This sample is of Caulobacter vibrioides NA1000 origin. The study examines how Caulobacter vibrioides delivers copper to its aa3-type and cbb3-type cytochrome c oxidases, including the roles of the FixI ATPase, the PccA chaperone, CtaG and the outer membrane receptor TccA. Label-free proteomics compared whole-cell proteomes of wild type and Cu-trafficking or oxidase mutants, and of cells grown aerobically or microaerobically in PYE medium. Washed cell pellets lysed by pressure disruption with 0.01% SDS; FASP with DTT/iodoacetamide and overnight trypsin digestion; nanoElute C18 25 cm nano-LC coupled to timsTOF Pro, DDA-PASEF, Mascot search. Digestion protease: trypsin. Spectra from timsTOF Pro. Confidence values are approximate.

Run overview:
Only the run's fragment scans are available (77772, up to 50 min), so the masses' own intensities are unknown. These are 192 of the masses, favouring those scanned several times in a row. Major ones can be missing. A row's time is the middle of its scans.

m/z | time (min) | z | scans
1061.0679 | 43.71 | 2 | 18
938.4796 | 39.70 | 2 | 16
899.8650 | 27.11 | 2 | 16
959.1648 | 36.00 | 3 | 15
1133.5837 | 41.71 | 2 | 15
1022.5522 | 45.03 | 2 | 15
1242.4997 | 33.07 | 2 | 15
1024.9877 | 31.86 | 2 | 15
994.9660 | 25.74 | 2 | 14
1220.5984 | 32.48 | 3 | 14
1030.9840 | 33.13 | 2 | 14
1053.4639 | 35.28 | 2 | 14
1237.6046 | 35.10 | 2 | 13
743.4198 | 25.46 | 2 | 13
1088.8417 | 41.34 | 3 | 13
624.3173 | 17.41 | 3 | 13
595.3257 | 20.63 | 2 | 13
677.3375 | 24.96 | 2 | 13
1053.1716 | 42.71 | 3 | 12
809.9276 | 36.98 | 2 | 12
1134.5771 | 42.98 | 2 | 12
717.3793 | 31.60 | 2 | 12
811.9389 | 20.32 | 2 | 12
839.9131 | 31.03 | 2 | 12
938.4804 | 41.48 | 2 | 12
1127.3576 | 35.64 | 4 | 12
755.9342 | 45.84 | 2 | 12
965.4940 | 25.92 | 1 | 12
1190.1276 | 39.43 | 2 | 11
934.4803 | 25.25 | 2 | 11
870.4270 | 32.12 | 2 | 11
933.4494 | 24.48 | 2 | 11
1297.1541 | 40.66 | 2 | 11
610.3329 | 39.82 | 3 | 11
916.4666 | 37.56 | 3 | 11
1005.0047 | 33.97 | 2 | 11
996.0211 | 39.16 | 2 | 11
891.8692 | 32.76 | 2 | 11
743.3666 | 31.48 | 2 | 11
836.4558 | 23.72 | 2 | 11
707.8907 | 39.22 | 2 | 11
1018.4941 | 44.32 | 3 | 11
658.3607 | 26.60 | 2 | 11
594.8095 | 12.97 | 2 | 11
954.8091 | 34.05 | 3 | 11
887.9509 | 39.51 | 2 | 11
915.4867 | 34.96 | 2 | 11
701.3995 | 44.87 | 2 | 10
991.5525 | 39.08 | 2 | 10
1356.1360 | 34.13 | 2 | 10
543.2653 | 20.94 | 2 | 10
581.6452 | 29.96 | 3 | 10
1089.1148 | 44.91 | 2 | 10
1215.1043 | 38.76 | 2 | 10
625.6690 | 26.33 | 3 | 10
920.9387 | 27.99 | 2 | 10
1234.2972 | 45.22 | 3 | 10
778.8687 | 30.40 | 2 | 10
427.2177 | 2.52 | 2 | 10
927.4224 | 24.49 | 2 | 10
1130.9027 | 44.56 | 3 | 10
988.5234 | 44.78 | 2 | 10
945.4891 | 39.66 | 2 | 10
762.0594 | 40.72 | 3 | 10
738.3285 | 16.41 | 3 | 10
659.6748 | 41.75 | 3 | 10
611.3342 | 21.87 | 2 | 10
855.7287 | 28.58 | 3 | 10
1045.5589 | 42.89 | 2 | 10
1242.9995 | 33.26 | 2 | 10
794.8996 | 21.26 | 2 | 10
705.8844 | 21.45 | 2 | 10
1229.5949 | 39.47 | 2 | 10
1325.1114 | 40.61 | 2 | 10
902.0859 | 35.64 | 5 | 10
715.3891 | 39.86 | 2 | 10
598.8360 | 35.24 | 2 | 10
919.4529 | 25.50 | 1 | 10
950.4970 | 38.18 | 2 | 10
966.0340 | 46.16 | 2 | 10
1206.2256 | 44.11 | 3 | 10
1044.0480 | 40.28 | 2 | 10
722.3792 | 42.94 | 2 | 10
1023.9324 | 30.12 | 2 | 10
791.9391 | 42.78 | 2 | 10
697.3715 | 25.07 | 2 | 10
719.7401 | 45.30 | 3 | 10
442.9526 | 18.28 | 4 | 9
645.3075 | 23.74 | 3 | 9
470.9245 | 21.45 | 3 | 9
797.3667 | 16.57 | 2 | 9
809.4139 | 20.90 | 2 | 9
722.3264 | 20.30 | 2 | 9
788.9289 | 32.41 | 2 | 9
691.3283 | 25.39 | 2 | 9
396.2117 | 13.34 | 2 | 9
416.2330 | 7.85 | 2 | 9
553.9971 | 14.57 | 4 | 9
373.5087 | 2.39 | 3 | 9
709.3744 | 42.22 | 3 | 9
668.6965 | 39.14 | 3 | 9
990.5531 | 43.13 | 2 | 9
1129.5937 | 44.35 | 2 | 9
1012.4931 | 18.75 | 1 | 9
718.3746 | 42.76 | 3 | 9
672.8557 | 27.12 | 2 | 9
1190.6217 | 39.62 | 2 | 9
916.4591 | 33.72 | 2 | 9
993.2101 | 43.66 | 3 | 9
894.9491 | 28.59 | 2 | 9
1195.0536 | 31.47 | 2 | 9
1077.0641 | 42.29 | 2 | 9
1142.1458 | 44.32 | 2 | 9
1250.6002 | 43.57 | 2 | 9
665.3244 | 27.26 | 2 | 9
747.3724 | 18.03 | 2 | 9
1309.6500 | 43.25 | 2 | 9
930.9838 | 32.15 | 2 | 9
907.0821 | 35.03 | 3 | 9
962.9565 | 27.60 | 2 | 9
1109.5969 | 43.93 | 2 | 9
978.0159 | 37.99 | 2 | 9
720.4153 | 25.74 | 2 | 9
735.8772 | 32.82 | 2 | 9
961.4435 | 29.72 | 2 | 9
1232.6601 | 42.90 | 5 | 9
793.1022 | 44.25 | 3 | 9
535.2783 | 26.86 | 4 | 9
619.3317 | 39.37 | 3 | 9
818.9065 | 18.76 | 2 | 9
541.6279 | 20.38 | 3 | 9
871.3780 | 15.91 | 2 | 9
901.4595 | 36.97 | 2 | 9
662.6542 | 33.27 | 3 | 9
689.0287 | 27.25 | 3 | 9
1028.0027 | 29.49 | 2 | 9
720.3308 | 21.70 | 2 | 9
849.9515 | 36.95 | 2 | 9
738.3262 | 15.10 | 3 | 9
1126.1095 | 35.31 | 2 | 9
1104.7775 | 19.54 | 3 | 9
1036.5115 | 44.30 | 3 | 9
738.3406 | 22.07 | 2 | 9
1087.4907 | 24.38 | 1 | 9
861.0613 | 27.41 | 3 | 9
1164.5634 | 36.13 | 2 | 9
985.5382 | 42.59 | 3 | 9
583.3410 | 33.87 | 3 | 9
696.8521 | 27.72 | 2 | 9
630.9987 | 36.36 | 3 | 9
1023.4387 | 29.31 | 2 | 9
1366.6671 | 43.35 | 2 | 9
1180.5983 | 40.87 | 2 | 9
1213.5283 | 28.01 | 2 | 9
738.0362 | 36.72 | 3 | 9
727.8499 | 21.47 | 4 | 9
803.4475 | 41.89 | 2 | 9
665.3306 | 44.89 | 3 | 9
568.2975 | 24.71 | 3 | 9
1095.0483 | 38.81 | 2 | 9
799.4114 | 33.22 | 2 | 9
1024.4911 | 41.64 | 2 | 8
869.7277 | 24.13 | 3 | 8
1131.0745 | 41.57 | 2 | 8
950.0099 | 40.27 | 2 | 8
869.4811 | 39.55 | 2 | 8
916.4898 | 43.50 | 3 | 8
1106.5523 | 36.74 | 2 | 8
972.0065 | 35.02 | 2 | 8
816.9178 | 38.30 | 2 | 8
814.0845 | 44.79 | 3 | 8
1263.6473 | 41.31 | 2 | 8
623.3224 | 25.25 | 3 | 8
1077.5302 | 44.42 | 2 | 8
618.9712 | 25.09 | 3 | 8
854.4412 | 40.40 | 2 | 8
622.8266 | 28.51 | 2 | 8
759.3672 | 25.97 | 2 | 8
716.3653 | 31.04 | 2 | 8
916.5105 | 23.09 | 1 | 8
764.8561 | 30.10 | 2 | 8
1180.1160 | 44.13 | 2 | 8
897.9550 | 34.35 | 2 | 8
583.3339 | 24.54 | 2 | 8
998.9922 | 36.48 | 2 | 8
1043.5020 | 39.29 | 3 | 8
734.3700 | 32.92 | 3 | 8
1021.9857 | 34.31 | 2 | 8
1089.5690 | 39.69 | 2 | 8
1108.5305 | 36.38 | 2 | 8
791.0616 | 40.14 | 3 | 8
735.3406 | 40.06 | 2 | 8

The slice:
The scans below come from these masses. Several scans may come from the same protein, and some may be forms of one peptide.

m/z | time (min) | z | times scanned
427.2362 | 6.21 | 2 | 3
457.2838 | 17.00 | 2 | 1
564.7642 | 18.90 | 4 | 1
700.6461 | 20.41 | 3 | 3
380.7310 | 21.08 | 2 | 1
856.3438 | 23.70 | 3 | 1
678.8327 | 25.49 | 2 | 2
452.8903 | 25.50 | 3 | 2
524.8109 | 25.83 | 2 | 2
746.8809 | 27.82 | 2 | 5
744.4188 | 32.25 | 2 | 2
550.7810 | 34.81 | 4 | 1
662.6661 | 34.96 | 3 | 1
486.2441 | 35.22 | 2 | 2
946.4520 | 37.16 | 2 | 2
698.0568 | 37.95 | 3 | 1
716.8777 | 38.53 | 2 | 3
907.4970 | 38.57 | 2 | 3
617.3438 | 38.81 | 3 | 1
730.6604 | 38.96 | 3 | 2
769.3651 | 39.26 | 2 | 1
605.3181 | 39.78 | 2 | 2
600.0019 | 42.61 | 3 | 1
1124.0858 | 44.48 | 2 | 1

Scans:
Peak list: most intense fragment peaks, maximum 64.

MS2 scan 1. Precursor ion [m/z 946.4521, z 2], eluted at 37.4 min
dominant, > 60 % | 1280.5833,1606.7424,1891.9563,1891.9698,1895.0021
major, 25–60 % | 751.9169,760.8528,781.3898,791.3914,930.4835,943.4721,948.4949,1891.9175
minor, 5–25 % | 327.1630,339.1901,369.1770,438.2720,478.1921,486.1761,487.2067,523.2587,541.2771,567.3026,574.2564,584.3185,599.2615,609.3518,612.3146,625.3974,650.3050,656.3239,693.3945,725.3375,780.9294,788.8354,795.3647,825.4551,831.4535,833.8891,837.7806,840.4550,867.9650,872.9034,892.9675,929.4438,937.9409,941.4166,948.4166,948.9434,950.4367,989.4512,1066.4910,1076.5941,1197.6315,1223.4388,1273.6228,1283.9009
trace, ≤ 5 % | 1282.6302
Explained peaks: {"b5": 541.2771, "y6-H2O": 574.2564, "a6": 584.3185, "b6": 612.3146, "y16-NH3++": 795.3647, "parent-NH3++": 937.9409, "b9": 943.4721, "y12": 1280.5833, "y16": 1606.7424}
Proposed sequence: VWSPAAPYAEDLSDASGR 60%; else other 40%

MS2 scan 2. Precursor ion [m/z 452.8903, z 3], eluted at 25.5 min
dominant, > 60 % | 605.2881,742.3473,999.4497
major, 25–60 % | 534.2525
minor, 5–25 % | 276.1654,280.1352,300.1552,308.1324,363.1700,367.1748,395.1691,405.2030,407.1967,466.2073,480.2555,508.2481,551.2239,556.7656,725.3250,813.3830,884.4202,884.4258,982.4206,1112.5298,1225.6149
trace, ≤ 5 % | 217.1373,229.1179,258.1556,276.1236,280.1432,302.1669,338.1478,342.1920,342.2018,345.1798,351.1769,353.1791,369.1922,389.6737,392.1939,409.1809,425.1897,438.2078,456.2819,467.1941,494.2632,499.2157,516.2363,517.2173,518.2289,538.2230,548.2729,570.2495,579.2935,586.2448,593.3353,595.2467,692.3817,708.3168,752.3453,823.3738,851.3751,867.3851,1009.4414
Explained peaks: {"a2": 217.1373, "int. ID": 229.1179, "y2-H2O": 258.1556, "y2": 276.1654, "int. IDA": 300.1552, "int. HAE": 338.1478, "int. LID": 342.2018, "int. AAHA": 351.1769, "int. DAAH": 395.1691, "y3": 405.2030, "y7++": 407.1967, "int. AHAE": 409.1809, "y4-H2O": 516.2363, "y4-NH3": 517.2173, "y4": 534.2525, "y10++": 556.7656, "y5": 605.2881, "y6-NH3": 725.3250, "y6": 742.3473, "y7": 813.3830, "y8-NH3": 867.3851, "y8": 884.4202, "y9-NH3": 982.4206, "y9": 999.4497, "y10": 1112.5298, "y11": 1225.6149}
Proposed sequence: MLIDAAHAEETR 99%

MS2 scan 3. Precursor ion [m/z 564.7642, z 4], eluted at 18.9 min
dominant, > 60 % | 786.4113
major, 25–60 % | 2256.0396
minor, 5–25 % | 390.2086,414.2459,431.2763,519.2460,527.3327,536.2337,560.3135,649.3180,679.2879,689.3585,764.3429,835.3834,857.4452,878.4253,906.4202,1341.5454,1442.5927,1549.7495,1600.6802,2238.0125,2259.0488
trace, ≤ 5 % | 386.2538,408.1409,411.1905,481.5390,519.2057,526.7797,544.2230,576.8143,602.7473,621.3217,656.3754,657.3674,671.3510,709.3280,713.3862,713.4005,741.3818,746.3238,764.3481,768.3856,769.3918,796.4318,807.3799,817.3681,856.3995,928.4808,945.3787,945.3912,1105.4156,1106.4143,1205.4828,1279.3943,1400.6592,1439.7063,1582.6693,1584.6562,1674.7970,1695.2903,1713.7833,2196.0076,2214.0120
Explained peaks: {"a4": 386.2538, "y4": 390.2086, "b4": 414.2459, "y12+++": 481.5390, "y5": 519.2460, "b10++": 526.7797, "b5": 527.3327, "y10++": 602.7473, "b6": 656.3754, "y6": 679.2879, "b7": 713.4005, "b8-H2O": 796.4318, "y8": 945.3787, "y9": 1105.4156, "y11": 1341.5454, "y12": 1442.5927, "y14-H2O": 1582.6693, "y14": 1600.6802, "parent": 2256.0396}
Proposed sequence: RTGVLEGTTHVC[+57.0215]EHC[+57.0215]EGTGR 99%

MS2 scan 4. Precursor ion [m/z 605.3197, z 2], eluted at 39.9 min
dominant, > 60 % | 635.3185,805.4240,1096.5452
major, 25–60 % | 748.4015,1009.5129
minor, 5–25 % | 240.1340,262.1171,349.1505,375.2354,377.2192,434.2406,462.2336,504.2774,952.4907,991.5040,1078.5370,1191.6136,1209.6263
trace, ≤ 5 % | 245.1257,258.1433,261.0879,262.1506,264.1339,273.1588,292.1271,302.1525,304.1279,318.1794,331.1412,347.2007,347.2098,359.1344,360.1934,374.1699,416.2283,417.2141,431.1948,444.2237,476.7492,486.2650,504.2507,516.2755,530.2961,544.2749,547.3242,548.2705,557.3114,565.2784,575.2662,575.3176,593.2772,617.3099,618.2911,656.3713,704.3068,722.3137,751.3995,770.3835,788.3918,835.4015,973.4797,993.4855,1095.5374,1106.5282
Explained peaks: {"b3-H2O": 240.1340, "y2-NH3": 245.1257, "b3": 258.1433, "int. ME": 261.0879, "int. GFG": 262.1171, "y2": 262.1506, "int. SGF": 292.1271, "int. GLM": 302.1525, "int. FGL": 318.1794, "int. SGFG": 349.1505, "y3": 375.2354, "int. GLME": 431.1948, "a5": 434.2406, "b5-H2O": 444.2237, "b5": 462.2336, "y8++": 476.7492, "y4-H2O": 486.2650, "y4": 504.2774, "a6": 547.3242, "b6-H2O": 557.3114, "b6": 575.3176, "y5-H2O": 617.3099, "y5-NH3": 618.2911, "y5": 635.3185, "y6": 748.4015, "y7-NH3": 788.3918, "y7": 805.4240, "b8": 835.4015, "y8": 952.4907, "y9-H2O": 991.5040, "y9": 1009.5129, "y10-H2O": 1078.5370, "y10": 1096.5452, "parent": 1209.6263}
Proposed sequence: ISGFGLMEISR 99%

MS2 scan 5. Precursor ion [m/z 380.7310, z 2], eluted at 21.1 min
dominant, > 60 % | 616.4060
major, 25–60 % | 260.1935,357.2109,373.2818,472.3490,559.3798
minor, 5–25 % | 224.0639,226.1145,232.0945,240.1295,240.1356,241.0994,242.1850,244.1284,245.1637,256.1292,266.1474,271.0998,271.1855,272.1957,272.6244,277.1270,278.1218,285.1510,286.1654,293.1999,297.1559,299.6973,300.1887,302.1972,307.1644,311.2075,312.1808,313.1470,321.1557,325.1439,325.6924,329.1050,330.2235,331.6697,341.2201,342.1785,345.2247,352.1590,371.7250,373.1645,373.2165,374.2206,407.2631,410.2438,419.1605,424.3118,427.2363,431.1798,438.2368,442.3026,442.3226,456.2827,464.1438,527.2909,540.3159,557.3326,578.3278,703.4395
Explained peaks: {"int. SGS": 232.0945, "y2-H2O": 242.1850, "int. GSV": 244.1284, "y2": 260.1935, "b4-H2O": 271.0998, "y5-H2O++": 271.1855, "y6-H2O++": 299.6973, "y6-NH3++": 300.1887, "int. GSVI": 357.2109, "parent-H2O++": 371.7250, "y3": 373.2818, "y4": 472.3490, "y5": 559.3798, "y6": 616.4060, "y7": 703.4395}
Proposed sequence: GSGSVILK 99%

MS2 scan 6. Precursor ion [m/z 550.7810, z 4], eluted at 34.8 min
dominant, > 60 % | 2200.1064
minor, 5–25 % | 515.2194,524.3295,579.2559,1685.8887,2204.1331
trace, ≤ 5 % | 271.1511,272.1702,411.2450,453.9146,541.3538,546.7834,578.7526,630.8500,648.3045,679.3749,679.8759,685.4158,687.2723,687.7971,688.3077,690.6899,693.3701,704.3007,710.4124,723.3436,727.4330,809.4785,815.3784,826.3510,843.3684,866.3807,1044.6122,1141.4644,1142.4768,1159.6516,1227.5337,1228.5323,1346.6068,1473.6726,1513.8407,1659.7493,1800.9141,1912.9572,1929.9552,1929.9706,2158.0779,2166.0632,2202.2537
Explained peaks: {"b3": 271.1511, "y2": 272.1702, "y3-NH3": 411.2450, "b5": 515.2194, "y4-NH3": 524.3295, "y4": 541.3538, "b11++": 578.7526, "y10++": 630.8500, "y11++": 679.3749, "y11++ M+1": 679.8759, "b7": 687.2723, "b13++": 687.7971, "y5-NH3": 710.4124, "y5": 727.4330, "y6-NH3": 809.4785, "a8": 815.3784, "b8-NH3": 826.3510, "b8": 843.3684, "y8": 1044.6122, "y9": 1159.6516, "b12": 1227.5337, "b12 M+1": 1228.5323, "b14": 1473.6726, "y12": 1513.8407, "b15": 1659.7493, "y14": 1685.8887, "y15": 1800.9141, "y16": 1929.9552, "parent": 2200.1064}
Proposed sequence: GGREDGDRPTDAFVWIRPR 99%

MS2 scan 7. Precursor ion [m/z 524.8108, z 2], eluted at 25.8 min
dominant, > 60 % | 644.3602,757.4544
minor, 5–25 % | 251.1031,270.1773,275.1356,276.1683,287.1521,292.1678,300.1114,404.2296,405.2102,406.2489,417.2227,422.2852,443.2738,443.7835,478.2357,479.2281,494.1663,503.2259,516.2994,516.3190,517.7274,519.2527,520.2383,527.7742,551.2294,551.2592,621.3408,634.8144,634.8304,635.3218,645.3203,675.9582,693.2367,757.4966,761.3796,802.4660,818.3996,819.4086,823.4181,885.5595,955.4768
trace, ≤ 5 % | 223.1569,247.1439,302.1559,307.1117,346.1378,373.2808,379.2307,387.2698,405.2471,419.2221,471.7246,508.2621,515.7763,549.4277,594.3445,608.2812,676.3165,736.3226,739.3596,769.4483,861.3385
Explained peaks: {"b2-NH3": 275.1356, "b2": 292.1678, "y6++": 379.2307, "y3": 387.2698, "b3": 405.2471, "y7++": 443.2738, "parent-NH3++": 516.2994, "y4": 516.3190, "y5": 644.3602, "b5-NH3": 645.3203, "y6": 757.4544, "y7": 885.5595}
Proposed sequence: YKIQEVIR 99%

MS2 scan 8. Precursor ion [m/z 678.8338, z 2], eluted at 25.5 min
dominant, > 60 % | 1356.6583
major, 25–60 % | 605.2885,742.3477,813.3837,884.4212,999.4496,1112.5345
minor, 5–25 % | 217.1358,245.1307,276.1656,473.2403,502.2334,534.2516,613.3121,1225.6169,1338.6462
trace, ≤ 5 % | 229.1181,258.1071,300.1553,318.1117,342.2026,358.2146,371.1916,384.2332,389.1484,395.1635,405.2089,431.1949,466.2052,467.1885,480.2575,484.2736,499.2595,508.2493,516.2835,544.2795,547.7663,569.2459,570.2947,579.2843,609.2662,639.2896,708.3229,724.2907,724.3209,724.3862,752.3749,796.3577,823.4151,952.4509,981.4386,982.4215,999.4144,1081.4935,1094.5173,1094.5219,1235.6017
Same neutral mass as scan 2, in a different charge state and at about the same time. Recurring here: that scan's y4, y5, y6, y7, y8, y9, y10 and y11.
Explained peaks: {"a2": 217.1358, "int. ID": 229.1181, "b2": 245.1307, "int. DAA": 258.1071, "y2": 276.1656, "int. IDA": 300.1553, "int. LID": 342.2026, "b3": 358.2146, "int. IDAA": 371.1916, "y3": 405.2089, "int. HAEE": 467.1885, "b4": 473.2403, "a5": 516.2835, "y4": 534.2516, "b5": 544.2795, "y10-H2O++": 547.7663, "y5": 605.2885, "y11++": 613.3121, "y6": 742.3477, "b7": 752.3749, "y7-NH3": 796.3577, "y7": 813.3837, "b8": 823.4151, "y8": 884.4212, "b9": 952.4509, "y9-H2O": 981.4386, "y9-NH3": 982.4215, "y9": 999.4496, "b10": 1081.4935, "y10-H2O": 1094.5219, "y10": 1112.5345, "y11": 1225.6169, "parent": 1356.6583}
Proposed sequence: MLIDAAHAEETR 99%

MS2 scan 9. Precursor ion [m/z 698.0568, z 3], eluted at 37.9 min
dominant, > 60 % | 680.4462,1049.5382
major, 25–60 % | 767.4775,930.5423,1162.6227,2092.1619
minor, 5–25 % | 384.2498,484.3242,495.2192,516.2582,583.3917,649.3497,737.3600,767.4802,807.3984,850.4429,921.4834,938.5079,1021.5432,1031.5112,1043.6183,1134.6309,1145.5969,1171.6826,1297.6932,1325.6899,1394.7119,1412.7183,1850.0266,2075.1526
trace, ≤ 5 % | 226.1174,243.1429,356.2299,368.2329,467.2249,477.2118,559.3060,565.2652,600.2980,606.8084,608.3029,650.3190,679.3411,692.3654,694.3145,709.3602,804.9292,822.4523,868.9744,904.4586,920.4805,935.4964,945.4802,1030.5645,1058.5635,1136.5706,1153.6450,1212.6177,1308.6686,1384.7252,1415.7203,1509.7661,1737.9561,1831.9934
Explained peaks: {"b2-NH3": 226.1174, "b2": 243.1429, "b3": 356.2299, "y3-NH3": 368.2329, "y4": 484.3242, "int. IEDH": 495.2192, "y5": 583.3917, "b5": 600.2980, "y6": 680.4462, "a6": 709.3602, "b6": 737.3600, "y7": 767.4775, "b14++": 804.9292, "a7": 822.4523, "b7": 850.4429, "y15++": 868.9744, "b8-NH3": 904.4586, "b8": 921.4834, "y8": 930.5423, "a9": 1021.5432, "y9": 1043.6183, "b9": 1049.5382, "a10": 1134.6309, "b10-NH3": 1145.5969, "b10": 1162.6227, "y10": 1171.6826, "a11": 1297.6932, "b11-NH3": 1308.6686, "b11": 1325.6899, "a12": 1384.7252, "b12-H2O": 1394.7119, "b12": 1412.7183, "b13": 1509.7661, "y16-H2O": 1831.9934, "y16": 1850.0266, "parent": 2092.1619}
Proposed sequence: NKIEDHLAQIYSPVVPLR 99%

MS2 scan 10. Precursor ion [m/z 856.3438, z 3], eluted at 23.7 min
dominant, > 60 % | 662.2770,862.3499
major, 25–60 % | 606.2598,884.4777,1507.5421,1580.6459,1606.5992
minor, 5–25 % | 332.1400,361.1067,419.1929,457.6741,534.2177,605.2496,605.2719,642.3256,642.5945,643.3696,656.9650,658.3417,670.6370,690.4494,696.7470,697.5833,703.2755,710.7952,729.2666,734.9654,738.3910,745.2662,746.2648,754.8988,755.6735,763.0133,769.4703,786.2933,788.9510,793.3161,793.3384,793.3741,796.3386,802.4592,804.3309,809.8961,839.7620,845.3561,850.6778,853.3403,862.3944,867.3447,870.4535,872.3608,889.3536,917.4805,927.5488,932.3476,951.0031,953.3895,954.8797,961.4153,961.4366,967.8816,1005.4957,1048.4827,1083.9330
Explained peaks: {"y3": 419.1929, "b8-H2O++": 457.6741, "y4": 534.2177, "y5": 605.2496, "y6": 662.2770, "b12++": 696.7470, "b13-H2O++": 745.2662, "b7-NH3": 786.2933, "parent-NH3+++": 850.6778, "b15++": 853.3403, "y8": 862.3499, "b8": 932.3476, "b17++": 953.3895, "y9": 961.4153, "y20++": 1083.9330, "b13": 1507.5421, "b14": 1606.5992}
Proposed sequence: DERDGETESEDEDVVAEGADEDR 90%

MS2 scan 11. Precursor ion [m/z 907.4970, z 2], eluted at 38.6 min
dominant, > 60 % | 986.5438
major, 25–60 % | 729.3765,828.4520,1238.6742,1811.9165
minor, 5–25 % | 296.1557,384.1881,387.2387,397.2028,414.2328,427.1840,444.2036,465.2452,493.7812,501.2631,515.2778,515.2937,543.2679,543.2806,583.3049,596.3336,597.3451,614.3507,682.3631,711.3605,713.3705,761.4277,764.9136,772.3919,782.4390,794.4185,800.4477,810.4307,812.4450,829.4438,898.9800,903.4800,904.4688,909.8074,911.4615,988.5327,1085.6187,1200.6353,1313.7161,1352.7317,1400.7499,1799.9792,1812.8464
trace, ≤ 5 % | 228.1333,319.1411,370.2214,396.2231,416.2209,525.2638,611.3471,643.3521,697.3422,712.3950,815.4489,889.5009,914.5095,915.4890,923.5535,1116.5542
Explained peaks: {"int. VQ": 228.1333, "b4-H2O": 396.2231, "b4-NH3": 397.2028, "b4": 414.2328, "y9++": 493.7812, "b5": 501.2631, "b6-H2O": 596.3336, "b6": 614.3507, "b7-H2O": 711.3605, "b7": 729.3765, "y7": 761.4277, "y14++": 764.9136, "a8": 800.4477, "b8-H2O": 810.4307, "b8": 828.4520, "y8": 889.5009, "parent-NH3++": 898.9800, "y9": 986.5438, "y10": 1085.6187, "y11": 1200.6353, "y12": 1313.7161, "y13": 1400.7499}
Proposed sequence: SVVQSLDVPQGM[+15.9949]GLIVR 99%

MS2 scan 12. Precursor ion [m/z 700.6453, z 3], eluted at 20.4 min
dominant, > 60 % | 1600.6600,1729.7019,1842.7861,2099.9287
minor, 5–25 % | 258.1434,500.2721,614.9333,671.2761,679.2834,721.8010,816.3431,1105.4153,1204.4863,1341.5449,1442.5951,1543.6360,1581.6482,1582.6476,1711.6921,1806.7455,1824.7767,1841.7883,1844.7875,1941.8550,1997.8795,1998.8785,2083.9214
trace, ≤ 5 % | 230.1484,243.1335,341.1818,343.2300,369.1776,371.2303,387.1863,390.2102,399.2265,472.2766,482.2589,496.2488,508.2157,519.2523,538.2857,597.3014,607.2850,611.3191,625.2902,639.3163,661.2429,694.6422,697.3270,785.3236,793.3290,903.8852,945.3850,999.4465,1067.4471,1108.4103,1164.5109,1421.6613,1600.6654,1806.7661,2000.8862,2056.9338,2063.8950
Against scan 3, this peptide measures about 156.11 Da lighter. Shared peaks include that scan's y4, y5, y6, y8, y9, y11, y12 and y14. Shifted by that mass: that scan's b6 to 500.2721 (b5 here).
Explained peaks: {"a3": 230.1484, "int. LE": 243.1335, "b3": 258.1434, "b4": 371.2303, "y4": 390.2102, "int. GVLE": 399.2265, "a5": 472.2766, "b5-H2O": 482.2589, "b5": 500.2721, "y5": 519.2523, "y16+++": 614.9333, "y11++": 671.2761, "y6": 679.2834, "parent-H2O+++": 694.6422, "y12++": 721.8010, "y7": 816.3431, "y8": 945.3850, "y9": 1105.4153, "y10": 1204.4863, "y11": 1341.5449, "b13": 1421.6613, "y12": 1442.5951, "y13": 1543.6360, "y14-H2O": 1582.6476, "y14": 1600.6600, "y15-H2O": 1711.6921, "y15": 1729.7019, "y16-H2O": 1824.7767, "y16": 1842.7861, "y17": 1941.8550, "y18": 1998.8785, "parent": 2099.9287}
Proposed sequence: TGVLEGTTHVC[+57.0215]EHC[+57.0215]EGTGR 99%

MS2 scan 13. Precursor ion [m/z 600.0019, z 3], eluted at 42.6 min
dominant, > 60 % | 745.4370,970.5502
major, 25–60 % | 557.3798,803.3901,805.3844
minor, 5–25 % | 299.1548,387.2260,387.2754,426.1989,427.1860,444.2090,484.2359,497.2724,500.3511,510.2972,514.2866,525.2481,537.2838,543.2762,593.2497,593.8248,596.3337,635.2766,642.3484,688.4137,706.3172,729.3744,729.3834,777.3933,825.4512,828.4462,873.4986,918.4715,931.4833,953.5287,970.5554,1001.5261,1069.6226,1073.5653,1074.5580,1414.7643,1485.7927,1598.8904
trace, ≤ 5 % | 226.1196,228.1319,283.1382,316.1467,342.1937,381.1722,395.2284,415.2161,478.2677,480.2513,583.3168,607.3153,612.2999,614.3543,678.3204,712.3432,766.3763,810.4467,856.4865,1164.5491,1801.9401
Against scan 11, this peptide measures about 16.00 Da lighter. Recurring here: scan 11's b6, b7 and b8. Shifted by that mass: scan 11's y7 to 745.4370, y8 to 873.4986, y9 to 970.5502, y10 to 1069.6226.
Explained peaks: {"int. PQ": 226.1196, "int. VQ": 228.1319, "int. PQG": 283.1382, "y3": 387.2754, "int. SLDV": 415.2161, "int. QSLD": 444.2090, "b5-NH3": 484.2359, "y4": 500.3511, "y5": 557.3798, "b6-H2O": 596.3337, "b6": 614.3543, "y6": 688.4137, "b7-NH3": 712.3432, "b7": 729.3744, "y7": 745.4370, "b8-H2O": 810.4467, "b8": 828.4462, "y8-NH3": 856.4865, "y8": 873.4986, "y9-NH3": 953.5287, "y9": 970.5502, "y10": 1069.6226}
Proposed sequence: SVVQSLDVPQGMGLIVR 99%

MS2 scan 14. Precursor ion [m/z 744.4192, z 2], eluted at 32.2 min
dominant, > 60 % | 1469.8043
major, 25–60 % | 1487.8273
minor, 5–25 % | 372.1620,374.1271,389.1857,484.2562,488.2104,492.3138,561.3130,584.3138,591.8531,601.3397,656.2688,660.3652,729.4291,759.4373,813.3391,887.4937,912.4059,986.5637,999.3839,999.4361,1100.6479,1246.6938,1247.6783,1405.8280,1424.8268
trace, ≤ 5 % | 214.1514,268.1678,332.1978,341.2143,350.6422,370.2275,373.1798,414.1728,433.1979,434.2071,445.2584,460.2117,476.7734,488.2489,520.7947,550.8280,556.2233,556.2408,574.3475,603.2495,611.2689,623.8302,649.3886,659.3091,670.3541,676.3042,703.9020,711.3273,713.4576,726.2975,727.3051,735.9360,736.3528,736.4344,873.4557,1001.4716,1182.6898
Explained peaks: {"a2": 214.1514, "b3-NH3": 372.1620, "b3": 389.1857, "y3": 433.1979, "b4-H2O": 484.2562, "b5-NH3": 584.3138, "b5": 601.3397, "y5": 660.3652, "y6": 759.4373, "y7": 887.4937, "y8": 986.5637, "y10-CH4SO": 1182.6898, "y10": 1246.6938, "parent": 1487.8273}
Proposed sequence: QIM[+15.9949]LVQVVKEER 99%

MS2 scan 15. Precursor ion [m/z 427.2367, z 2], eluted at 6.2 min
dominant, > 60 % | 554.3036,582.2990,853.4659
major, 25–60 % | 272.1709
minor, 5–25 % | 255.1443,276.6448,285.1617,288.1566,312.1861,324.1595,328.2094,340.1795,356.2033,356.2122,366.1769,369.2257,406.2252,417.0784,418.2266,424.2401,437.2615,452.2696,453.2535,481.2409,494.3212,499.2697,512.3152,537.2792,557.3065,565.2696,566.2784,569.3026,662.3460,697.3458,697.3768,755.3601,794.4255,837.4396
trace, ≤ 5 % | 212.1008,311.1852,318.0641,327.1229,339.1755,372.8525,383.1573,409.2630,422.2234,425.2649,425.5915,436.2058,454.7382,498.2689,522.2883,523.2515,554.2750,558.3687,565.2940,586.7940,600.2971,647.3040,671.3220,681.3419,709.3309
Explained peaks: {"y2-NH3": 255.1443, "y2": 272.1709, "y5-NH3++": 276.6448, "b2": 285.1617, "a3": 328.2094, "b3-NH3": 339.1755, "b6++": 340.1795, "b3": 356.2033, "parent-H2O++": 418.2266, "b4": 453.2535, "y4-NH3": 481.2409, "y4": 498.2689, "a5": 554.3036, "b5-NH3": 565.2696, "y5": 569.3026, "b5": 582.2990, "parent": 853.4659}
Proposed sequence: RQAPEPR 98%

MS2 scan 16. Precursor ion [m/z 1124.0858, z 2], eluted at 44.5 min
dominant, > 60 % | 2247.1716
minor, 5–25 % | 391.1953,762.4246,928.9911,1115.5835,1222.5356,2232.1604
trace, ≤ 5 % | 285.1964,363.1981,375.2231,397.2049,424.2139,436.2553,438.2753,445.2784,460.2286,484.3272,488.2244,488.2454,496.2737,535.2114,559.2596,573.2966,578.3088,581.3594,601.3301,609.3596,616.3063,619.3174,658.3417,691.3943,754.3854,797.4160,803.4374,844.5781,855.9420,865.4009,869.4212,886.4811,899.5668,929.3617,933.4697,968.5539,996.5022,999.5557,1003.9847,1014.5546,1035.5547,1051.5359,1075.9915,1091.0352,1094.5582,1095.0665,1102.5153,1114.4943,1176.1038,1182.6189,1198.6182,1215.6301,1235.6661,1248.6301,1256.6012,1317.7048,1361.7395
Explained peaks: {"b4": 391.1953, "y4": 445.2784, "b5": 488.2454, "b6": 601.3301, "int. PIGEVI": 609.3596, "y12-NH3++": 616.3063, "y7": 762.4246, "b9": 886.4811, "y18++": 928.9911, "y10-CH4SO": 968.5539, "b10": 999.5557, "parent-NH3++": 1115.5835, "b12": 1215.6301, "y12": 1248.6301, "parent": 2247.1716}
Proposed sequence: GYGLPIGEVISEGNVGLM[+15.9949]QAVK 90%

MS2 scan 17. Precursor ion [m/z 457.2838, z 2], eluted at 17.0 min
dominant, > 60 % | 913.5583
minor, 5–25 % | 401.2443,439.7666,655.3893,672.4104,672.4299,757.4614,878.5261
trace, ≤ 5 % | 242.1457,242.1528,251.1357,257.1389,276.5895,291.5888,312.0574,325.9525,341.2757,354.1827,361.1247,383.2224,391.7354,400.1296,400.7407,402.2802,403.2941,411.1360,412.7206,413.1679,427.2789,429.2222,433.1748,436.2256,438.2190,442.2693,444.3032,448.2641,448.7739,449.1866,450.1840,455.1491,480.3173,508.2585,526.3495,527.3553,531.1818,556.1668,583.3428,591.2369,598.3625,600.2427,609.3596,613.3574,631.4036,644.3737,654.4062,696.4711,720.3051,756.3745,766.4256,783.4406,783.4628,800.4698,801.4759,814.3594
Explained peaks: {"b2": 242.1528, "y6-H2O++": 391.7354, "y6++": 400.7407, "y3-NH3": 427.2789, "y3": 444.3032, "parent-NH3++": 448.7739, "y4-NH3": 526.3495, "b5": 583.3428, "y5-H2O": 654.4062, "y5-NH3": 655.3893, "y5": 672.4104, "y6-NH3": 783.4406, "y6": 800.4698, "parent": 913.5583}
Proposed sequence: IQEVIRR 95%

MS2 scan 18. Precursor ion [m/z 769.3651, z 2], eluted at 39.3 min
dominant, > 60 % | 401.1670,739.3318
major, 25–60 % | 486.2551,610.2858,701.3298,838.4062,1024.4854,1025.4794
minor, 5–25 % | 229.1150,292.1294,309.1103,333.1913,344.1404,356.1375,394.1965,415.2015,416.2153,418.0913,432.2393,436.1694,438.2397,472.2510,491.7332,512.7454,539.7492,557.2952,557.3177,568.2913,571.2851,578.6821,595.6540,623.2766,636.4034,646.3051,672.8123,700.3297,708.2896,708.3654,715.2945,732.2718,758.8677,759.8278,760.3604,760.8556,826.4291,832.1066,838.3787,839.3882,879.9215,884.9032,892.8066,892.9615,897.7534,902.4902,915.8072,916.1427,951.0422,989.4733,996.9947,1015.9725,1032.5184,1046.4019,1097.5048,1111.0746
Explained peaks: {"b2": 229.1150, "int. AGY": 292.1294, "b3": 344.1404, "b4": 401.1670, "int. WVE": 415.2015, "y4": 438.2397, "y9++": 512.7454, "y6": 610.2858, "y12-H2O++": 646.3051, "b6": 700.3297, "y7": 739.3318, "parent-H2O++": 760.3604, "parent-NH3++": 760.8556, "y8": 838.4062, "y9": 1024.4854}
Proposed sequence: DLDGIWVEGDAGYK 99%

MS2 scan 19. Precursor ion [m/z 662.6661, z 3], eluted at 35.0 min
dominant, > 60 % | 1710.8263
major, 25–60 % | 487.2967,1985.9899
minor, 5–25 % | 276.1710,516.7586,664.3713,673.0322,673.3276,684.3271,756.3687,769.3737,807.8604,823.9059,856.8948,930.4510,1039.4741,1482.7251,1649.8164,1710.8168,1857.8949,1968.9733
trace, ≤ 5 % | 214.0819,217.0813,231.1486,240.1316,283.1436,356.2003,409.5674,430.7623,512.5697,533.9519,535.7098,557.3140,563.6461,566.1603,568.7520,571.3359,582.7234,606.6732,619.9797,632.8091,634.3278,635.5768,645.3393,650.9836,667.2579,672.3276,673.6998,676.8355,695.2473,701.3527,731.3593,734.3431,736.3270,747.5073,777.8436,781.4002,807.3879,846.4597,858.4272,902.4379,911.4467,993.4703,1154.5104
Explained peaks: {"b2": 276.1710, "b3-NH3": 356.2003, "y4": 487.2967, "int. PMLSK": 557.3140, "y9-H2O++": 568.7520, "y10-H2O++": 632.8091, "y5": 634.3278, "b11++": 676.8355, "y6": 781.4002, "y13++": 807.3879, "y8": 1039.4741, "y9": 1154.5104, "y12": 1482.7251, "y14": 1710.8168, "y15": 1857.8949, "parent": 1985.9899}
Proposed sequence: KFPMLSKDEEFM[+15.9949]LAQR 99%

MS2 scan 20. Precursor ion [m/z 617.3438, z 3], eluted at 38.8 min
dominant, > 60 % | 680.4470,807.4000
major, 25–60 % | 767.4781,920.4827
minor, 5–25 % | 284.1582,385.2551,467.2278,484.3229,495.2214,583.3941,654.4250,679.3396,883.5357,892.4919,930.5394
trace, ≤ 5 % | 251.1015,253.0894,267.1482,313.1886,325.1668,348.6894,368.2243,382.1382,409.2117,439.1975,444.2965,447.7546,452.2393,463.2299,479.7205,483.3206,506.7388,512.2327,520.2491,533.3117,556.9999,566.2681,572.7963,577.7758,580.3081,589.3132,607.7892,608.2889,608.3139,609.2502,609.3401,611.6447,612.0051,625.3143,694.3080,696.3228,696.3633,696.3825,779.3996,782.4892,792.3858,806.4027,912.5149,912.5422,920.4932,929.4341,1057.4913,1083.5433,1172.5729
Relative to scan 9, this peptide measures about 242.14 Da lighter. The peaks in common include that scan's y4, y5, y6, y7 and y8. Moved by the same mass: scan 9's b6 to 495.2214 (b4 here), b8 to 679.3396 (b6 here), b9 to 807.4000 (b7 here), b10 to 920.4827 (b8 here), b11 to 1083.5433 (b9 here).
Explained peaks: {"int. YS": 251.1015, "int. SPV": 284.1582, "int. LAQ": 313.1886, "y3-NH3": 368.2243, "int. EDH": 382.1382, "y3": 385.2551, "b8-NH3++": 452.2393, "a4": 467.2278, "y4": 484.3229, "b4": 495.2214, "y5": 583.3941, "b11-H2O++": 625.3143, "b6": 679.3396, "y6": 680.4470, "y7": 767.4781, "a7": 779.3996, "b7": 807.4000, "a8": 892.4919, "y8-H2O": 912.5422, "b8": 920.4827, "y8": 930.5394, "b9": 1083.5433}
Proposed sequence: IEDHLAQIYSPVVPLR 99%

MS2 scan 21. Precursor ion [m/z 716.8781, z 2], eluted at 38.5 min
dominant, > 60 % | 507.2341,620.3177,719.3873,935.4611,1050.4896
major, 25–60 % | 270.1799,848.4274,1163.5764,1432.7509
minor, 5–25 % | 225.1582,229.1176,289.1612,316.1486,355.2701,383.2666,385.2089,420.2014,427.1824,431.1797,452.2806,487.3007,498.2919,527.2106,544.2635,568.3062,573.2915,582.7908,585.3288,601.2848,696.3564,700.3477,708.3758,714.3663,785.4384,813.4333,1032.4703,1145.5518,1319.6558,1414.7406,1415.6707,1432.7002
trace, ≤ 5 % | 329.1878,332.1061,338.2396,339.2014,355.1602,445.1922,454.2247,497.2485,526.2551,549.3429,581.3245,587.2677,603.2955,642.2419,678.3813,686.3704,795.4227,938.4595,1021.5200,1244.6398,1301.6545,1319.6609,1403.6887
Explained peaks: {"int. LD": 229.1176, "b3": 270.1799, "y2": 289.1612, "int. LDS": 316.1486, "int. DSE": 332.1061, "a4": 355.2701, "b4": 383.2666, "int. GVLD": 385.2089, "y3": 420.2014, "int. DSEV": 431.1797, "int. LDSE": 445.1922, "b5": 498.2919, "y4": 507.2341, "b6": 585.3288, "y5-NH3": 603.2955, "y5": 620.3177, "a7": 686.3704, "b7-H2O": 696.3564, "b7": 714.3663, "y6": 719.3873, "a8": 785.4384, "b8-H2O": 795.4227, "b8": 813.4333, "y7": 848.4274, "y8": 935.4611, "y9-H2O": 1032.4703, "y9": 1050.4896, "y10-H2O": 1145.5518, "y10": 1163.5764, "y11-H2O": 1244.6398, "y12-H2O": 1301.6545, "y12": 1319.6609, "parent": 1432.7509}
Proposed sequence: LGVLDSEVISMNR 99%

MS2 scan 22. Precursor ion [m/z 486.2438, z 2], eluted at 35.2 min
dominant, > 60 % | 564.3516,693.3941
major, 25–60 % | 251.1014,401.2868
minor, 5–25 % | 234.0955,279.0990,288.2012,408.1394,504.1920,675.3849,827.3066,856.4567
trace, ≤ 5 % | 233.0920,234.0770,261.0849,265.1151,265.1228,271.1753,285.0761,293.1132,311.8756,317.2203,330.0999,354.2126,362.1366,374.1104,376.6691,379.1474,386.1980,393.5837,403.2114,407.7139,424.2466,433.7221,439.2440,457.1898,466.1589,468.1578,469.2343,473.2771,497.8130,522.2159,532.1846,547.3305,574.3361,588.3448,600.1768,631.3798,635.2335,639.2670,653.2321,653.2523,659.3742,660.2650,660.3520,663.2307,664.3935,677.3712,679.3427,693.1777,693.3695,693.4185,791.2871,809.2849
Explained peaks: {"a2": 251.1014, "b2-H2O": 261.0849, "y2-NH3": 271.1753, "b2": 279.0990, "y2": 288.2012, "int. YE": 293.1132, "y3": 401.2868, "b3": 408.1394, "y4-NH3": 547.3305, "y4": 564.3516, "y5-H2O": 675.3849, "y5": 693.3941, "y6": 856.4567}
Proposed sequence: DYEYLLR 99%

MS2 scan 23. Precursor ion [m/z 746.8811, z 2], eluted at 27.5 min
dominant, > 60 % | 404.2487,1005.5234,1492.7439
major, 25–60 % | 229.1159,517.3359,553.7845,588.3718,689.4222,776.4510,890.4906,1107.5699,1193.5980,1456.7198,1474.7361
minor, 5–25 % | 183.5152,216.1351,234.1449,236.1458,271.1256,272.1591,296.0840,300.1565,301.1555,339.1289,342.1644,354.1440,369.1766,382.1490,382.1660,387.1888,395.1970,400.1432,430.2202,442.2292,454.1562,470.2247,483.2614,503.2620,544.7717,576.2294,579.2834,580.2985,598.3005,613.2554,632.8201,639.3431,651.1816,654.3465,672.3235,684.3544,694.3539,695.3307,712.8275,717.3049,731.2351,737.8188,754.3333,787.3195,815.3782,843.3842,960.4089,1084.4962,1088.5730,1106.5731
Explained peaks: -
Proposed sequence: no confident match

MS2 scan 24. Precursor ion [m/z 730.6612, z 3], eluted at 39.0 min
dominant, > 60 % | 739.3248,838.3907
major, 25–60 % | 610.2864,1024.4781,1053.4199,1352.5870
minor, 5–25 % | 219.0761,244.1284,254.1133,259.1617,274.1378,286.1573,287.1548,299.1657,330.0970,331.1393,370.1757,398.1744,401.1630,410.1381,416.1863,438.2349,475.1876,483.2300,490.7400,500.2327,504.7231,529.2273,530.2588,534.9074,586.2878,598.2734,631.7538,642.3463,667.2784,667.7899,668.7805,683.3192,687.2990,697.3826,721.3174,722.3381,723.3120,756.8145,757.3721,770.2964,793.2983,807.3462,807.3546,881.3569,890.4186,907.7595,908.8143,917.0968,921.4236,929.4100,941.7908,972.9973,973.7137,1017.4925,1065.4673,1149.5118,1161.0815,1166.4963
Relative to scan 18, the neutral mass is about 652.25 Da heavier. Shared peaks include scan 18's y4, y6, y7, y8 and y9. Moved by the same mass: scan 18's b2 to 881.3569 (b7 here), b4 to 1053.4199 (b9 here), b6 to 1352.5870 (b11 here).
Explained peaks: {"a2": 219.0761, "int. DK": 244.1284, "int. WV": 286.1573, "b3": 410.1381, "y4": 438.2349, "y6": 610.2864, "b11-H2O++": 667.7899, "y7-H2O": 721.3174, "y7": 739.3248, "y8": 838.3907, "b7": 881.3569, "y9": 1024.4781, "b9": 1053.4199, "b10": 1166.4963, "b11": 1352.5870}
Proposed sequence: DMYDKDLDGIWVEGDAGYK 90%

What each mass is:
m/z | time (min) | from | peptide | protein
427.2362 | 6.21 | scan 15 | RQAPEPR | rne
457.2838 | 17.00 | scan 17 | IQEVIRR | rne
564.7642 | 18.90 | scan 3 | RTGVLEGTTHVC[+57.0215]EHC[+57.0215]EGTGR | rne
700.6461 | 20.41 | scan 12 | TGVLEGTTHVC[+57.0215]EHC[+57.0215]EGTGR | rne
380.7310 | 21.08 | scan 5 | GSGSVILK | rne
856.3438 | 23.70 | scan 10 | DERDGETESEDEDVVAEGADEDR | rne
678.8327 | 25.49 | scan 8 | MLIDAAHAEETR | rne
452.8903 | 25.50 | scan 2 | MLIDAAHAEETR | rne
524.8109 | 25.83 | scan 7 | YKIQEVIR | rne
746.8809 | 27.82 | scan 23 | not assigned | -
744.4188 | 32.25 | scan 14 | QIM[+15.9949]LVQVVKEER | rne
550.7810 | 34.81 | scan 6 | GGREDGDRPTDAFVWIRPR | rne
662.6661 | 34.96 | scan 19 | KFPMLSKDEEFM[+15.9949]LAQR | rpoH
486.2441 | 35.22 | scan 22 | DYEYLLR | rne
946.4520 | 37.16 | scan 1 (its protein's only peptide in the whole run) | VWSPAAPYAEDLSDASGR (uncertain) | Transmembrane protein (A0A0H3C795), if the peptide is right (rests on one peptide)
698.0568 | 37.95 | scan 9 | NKIEDHLAQIYSPVVPLR | rne
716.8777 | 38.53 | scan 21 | LGVLDSEVISMNR | rpoH
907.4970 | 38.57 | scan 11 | SVVQSLDVPQGM[+15.9949]GLIVR | rne
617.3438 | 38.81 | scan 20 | IEDHLAQIYSPVVPLR | rne
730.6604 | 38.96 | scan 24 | DMYDKDLDGIWVEGDAGYK | rne
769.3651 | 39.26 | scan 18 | DLDGIWVEGDAGYK | rne
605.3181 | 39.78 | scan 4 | ISGFGLMEISR | rne
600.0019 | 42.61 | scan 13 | SVVQSLDVPQGMGLIVR | rne
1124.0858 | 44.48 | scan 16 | GYGLPIGEVISEGNVGLM[+15.9949]QAVK | rpoH

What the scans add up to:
- Scans 2, 3, 4, 5, 6, 7, 8, 9, 10, 11, 12, 13, 14, 15, 17, 18, 20, 22 and 24: 17 peptides of Ribonuclease E (rne, A0A0H3CAR6). These scans cover residues 5-16, 145-153, 155-166, 211-227, 241-247, 278-296, 326-343, 436-446, 450-469, 491-498, 627-649, 673-691 and 715-721 of its 898 residues.
- Scans 16, 19 and 21: 3 peptides of RNA polymerase sigma factor RpoH (rpoH, B8H3C3). These scans cover residues 24-39, 69-90 and 165-177 of its 295 residues.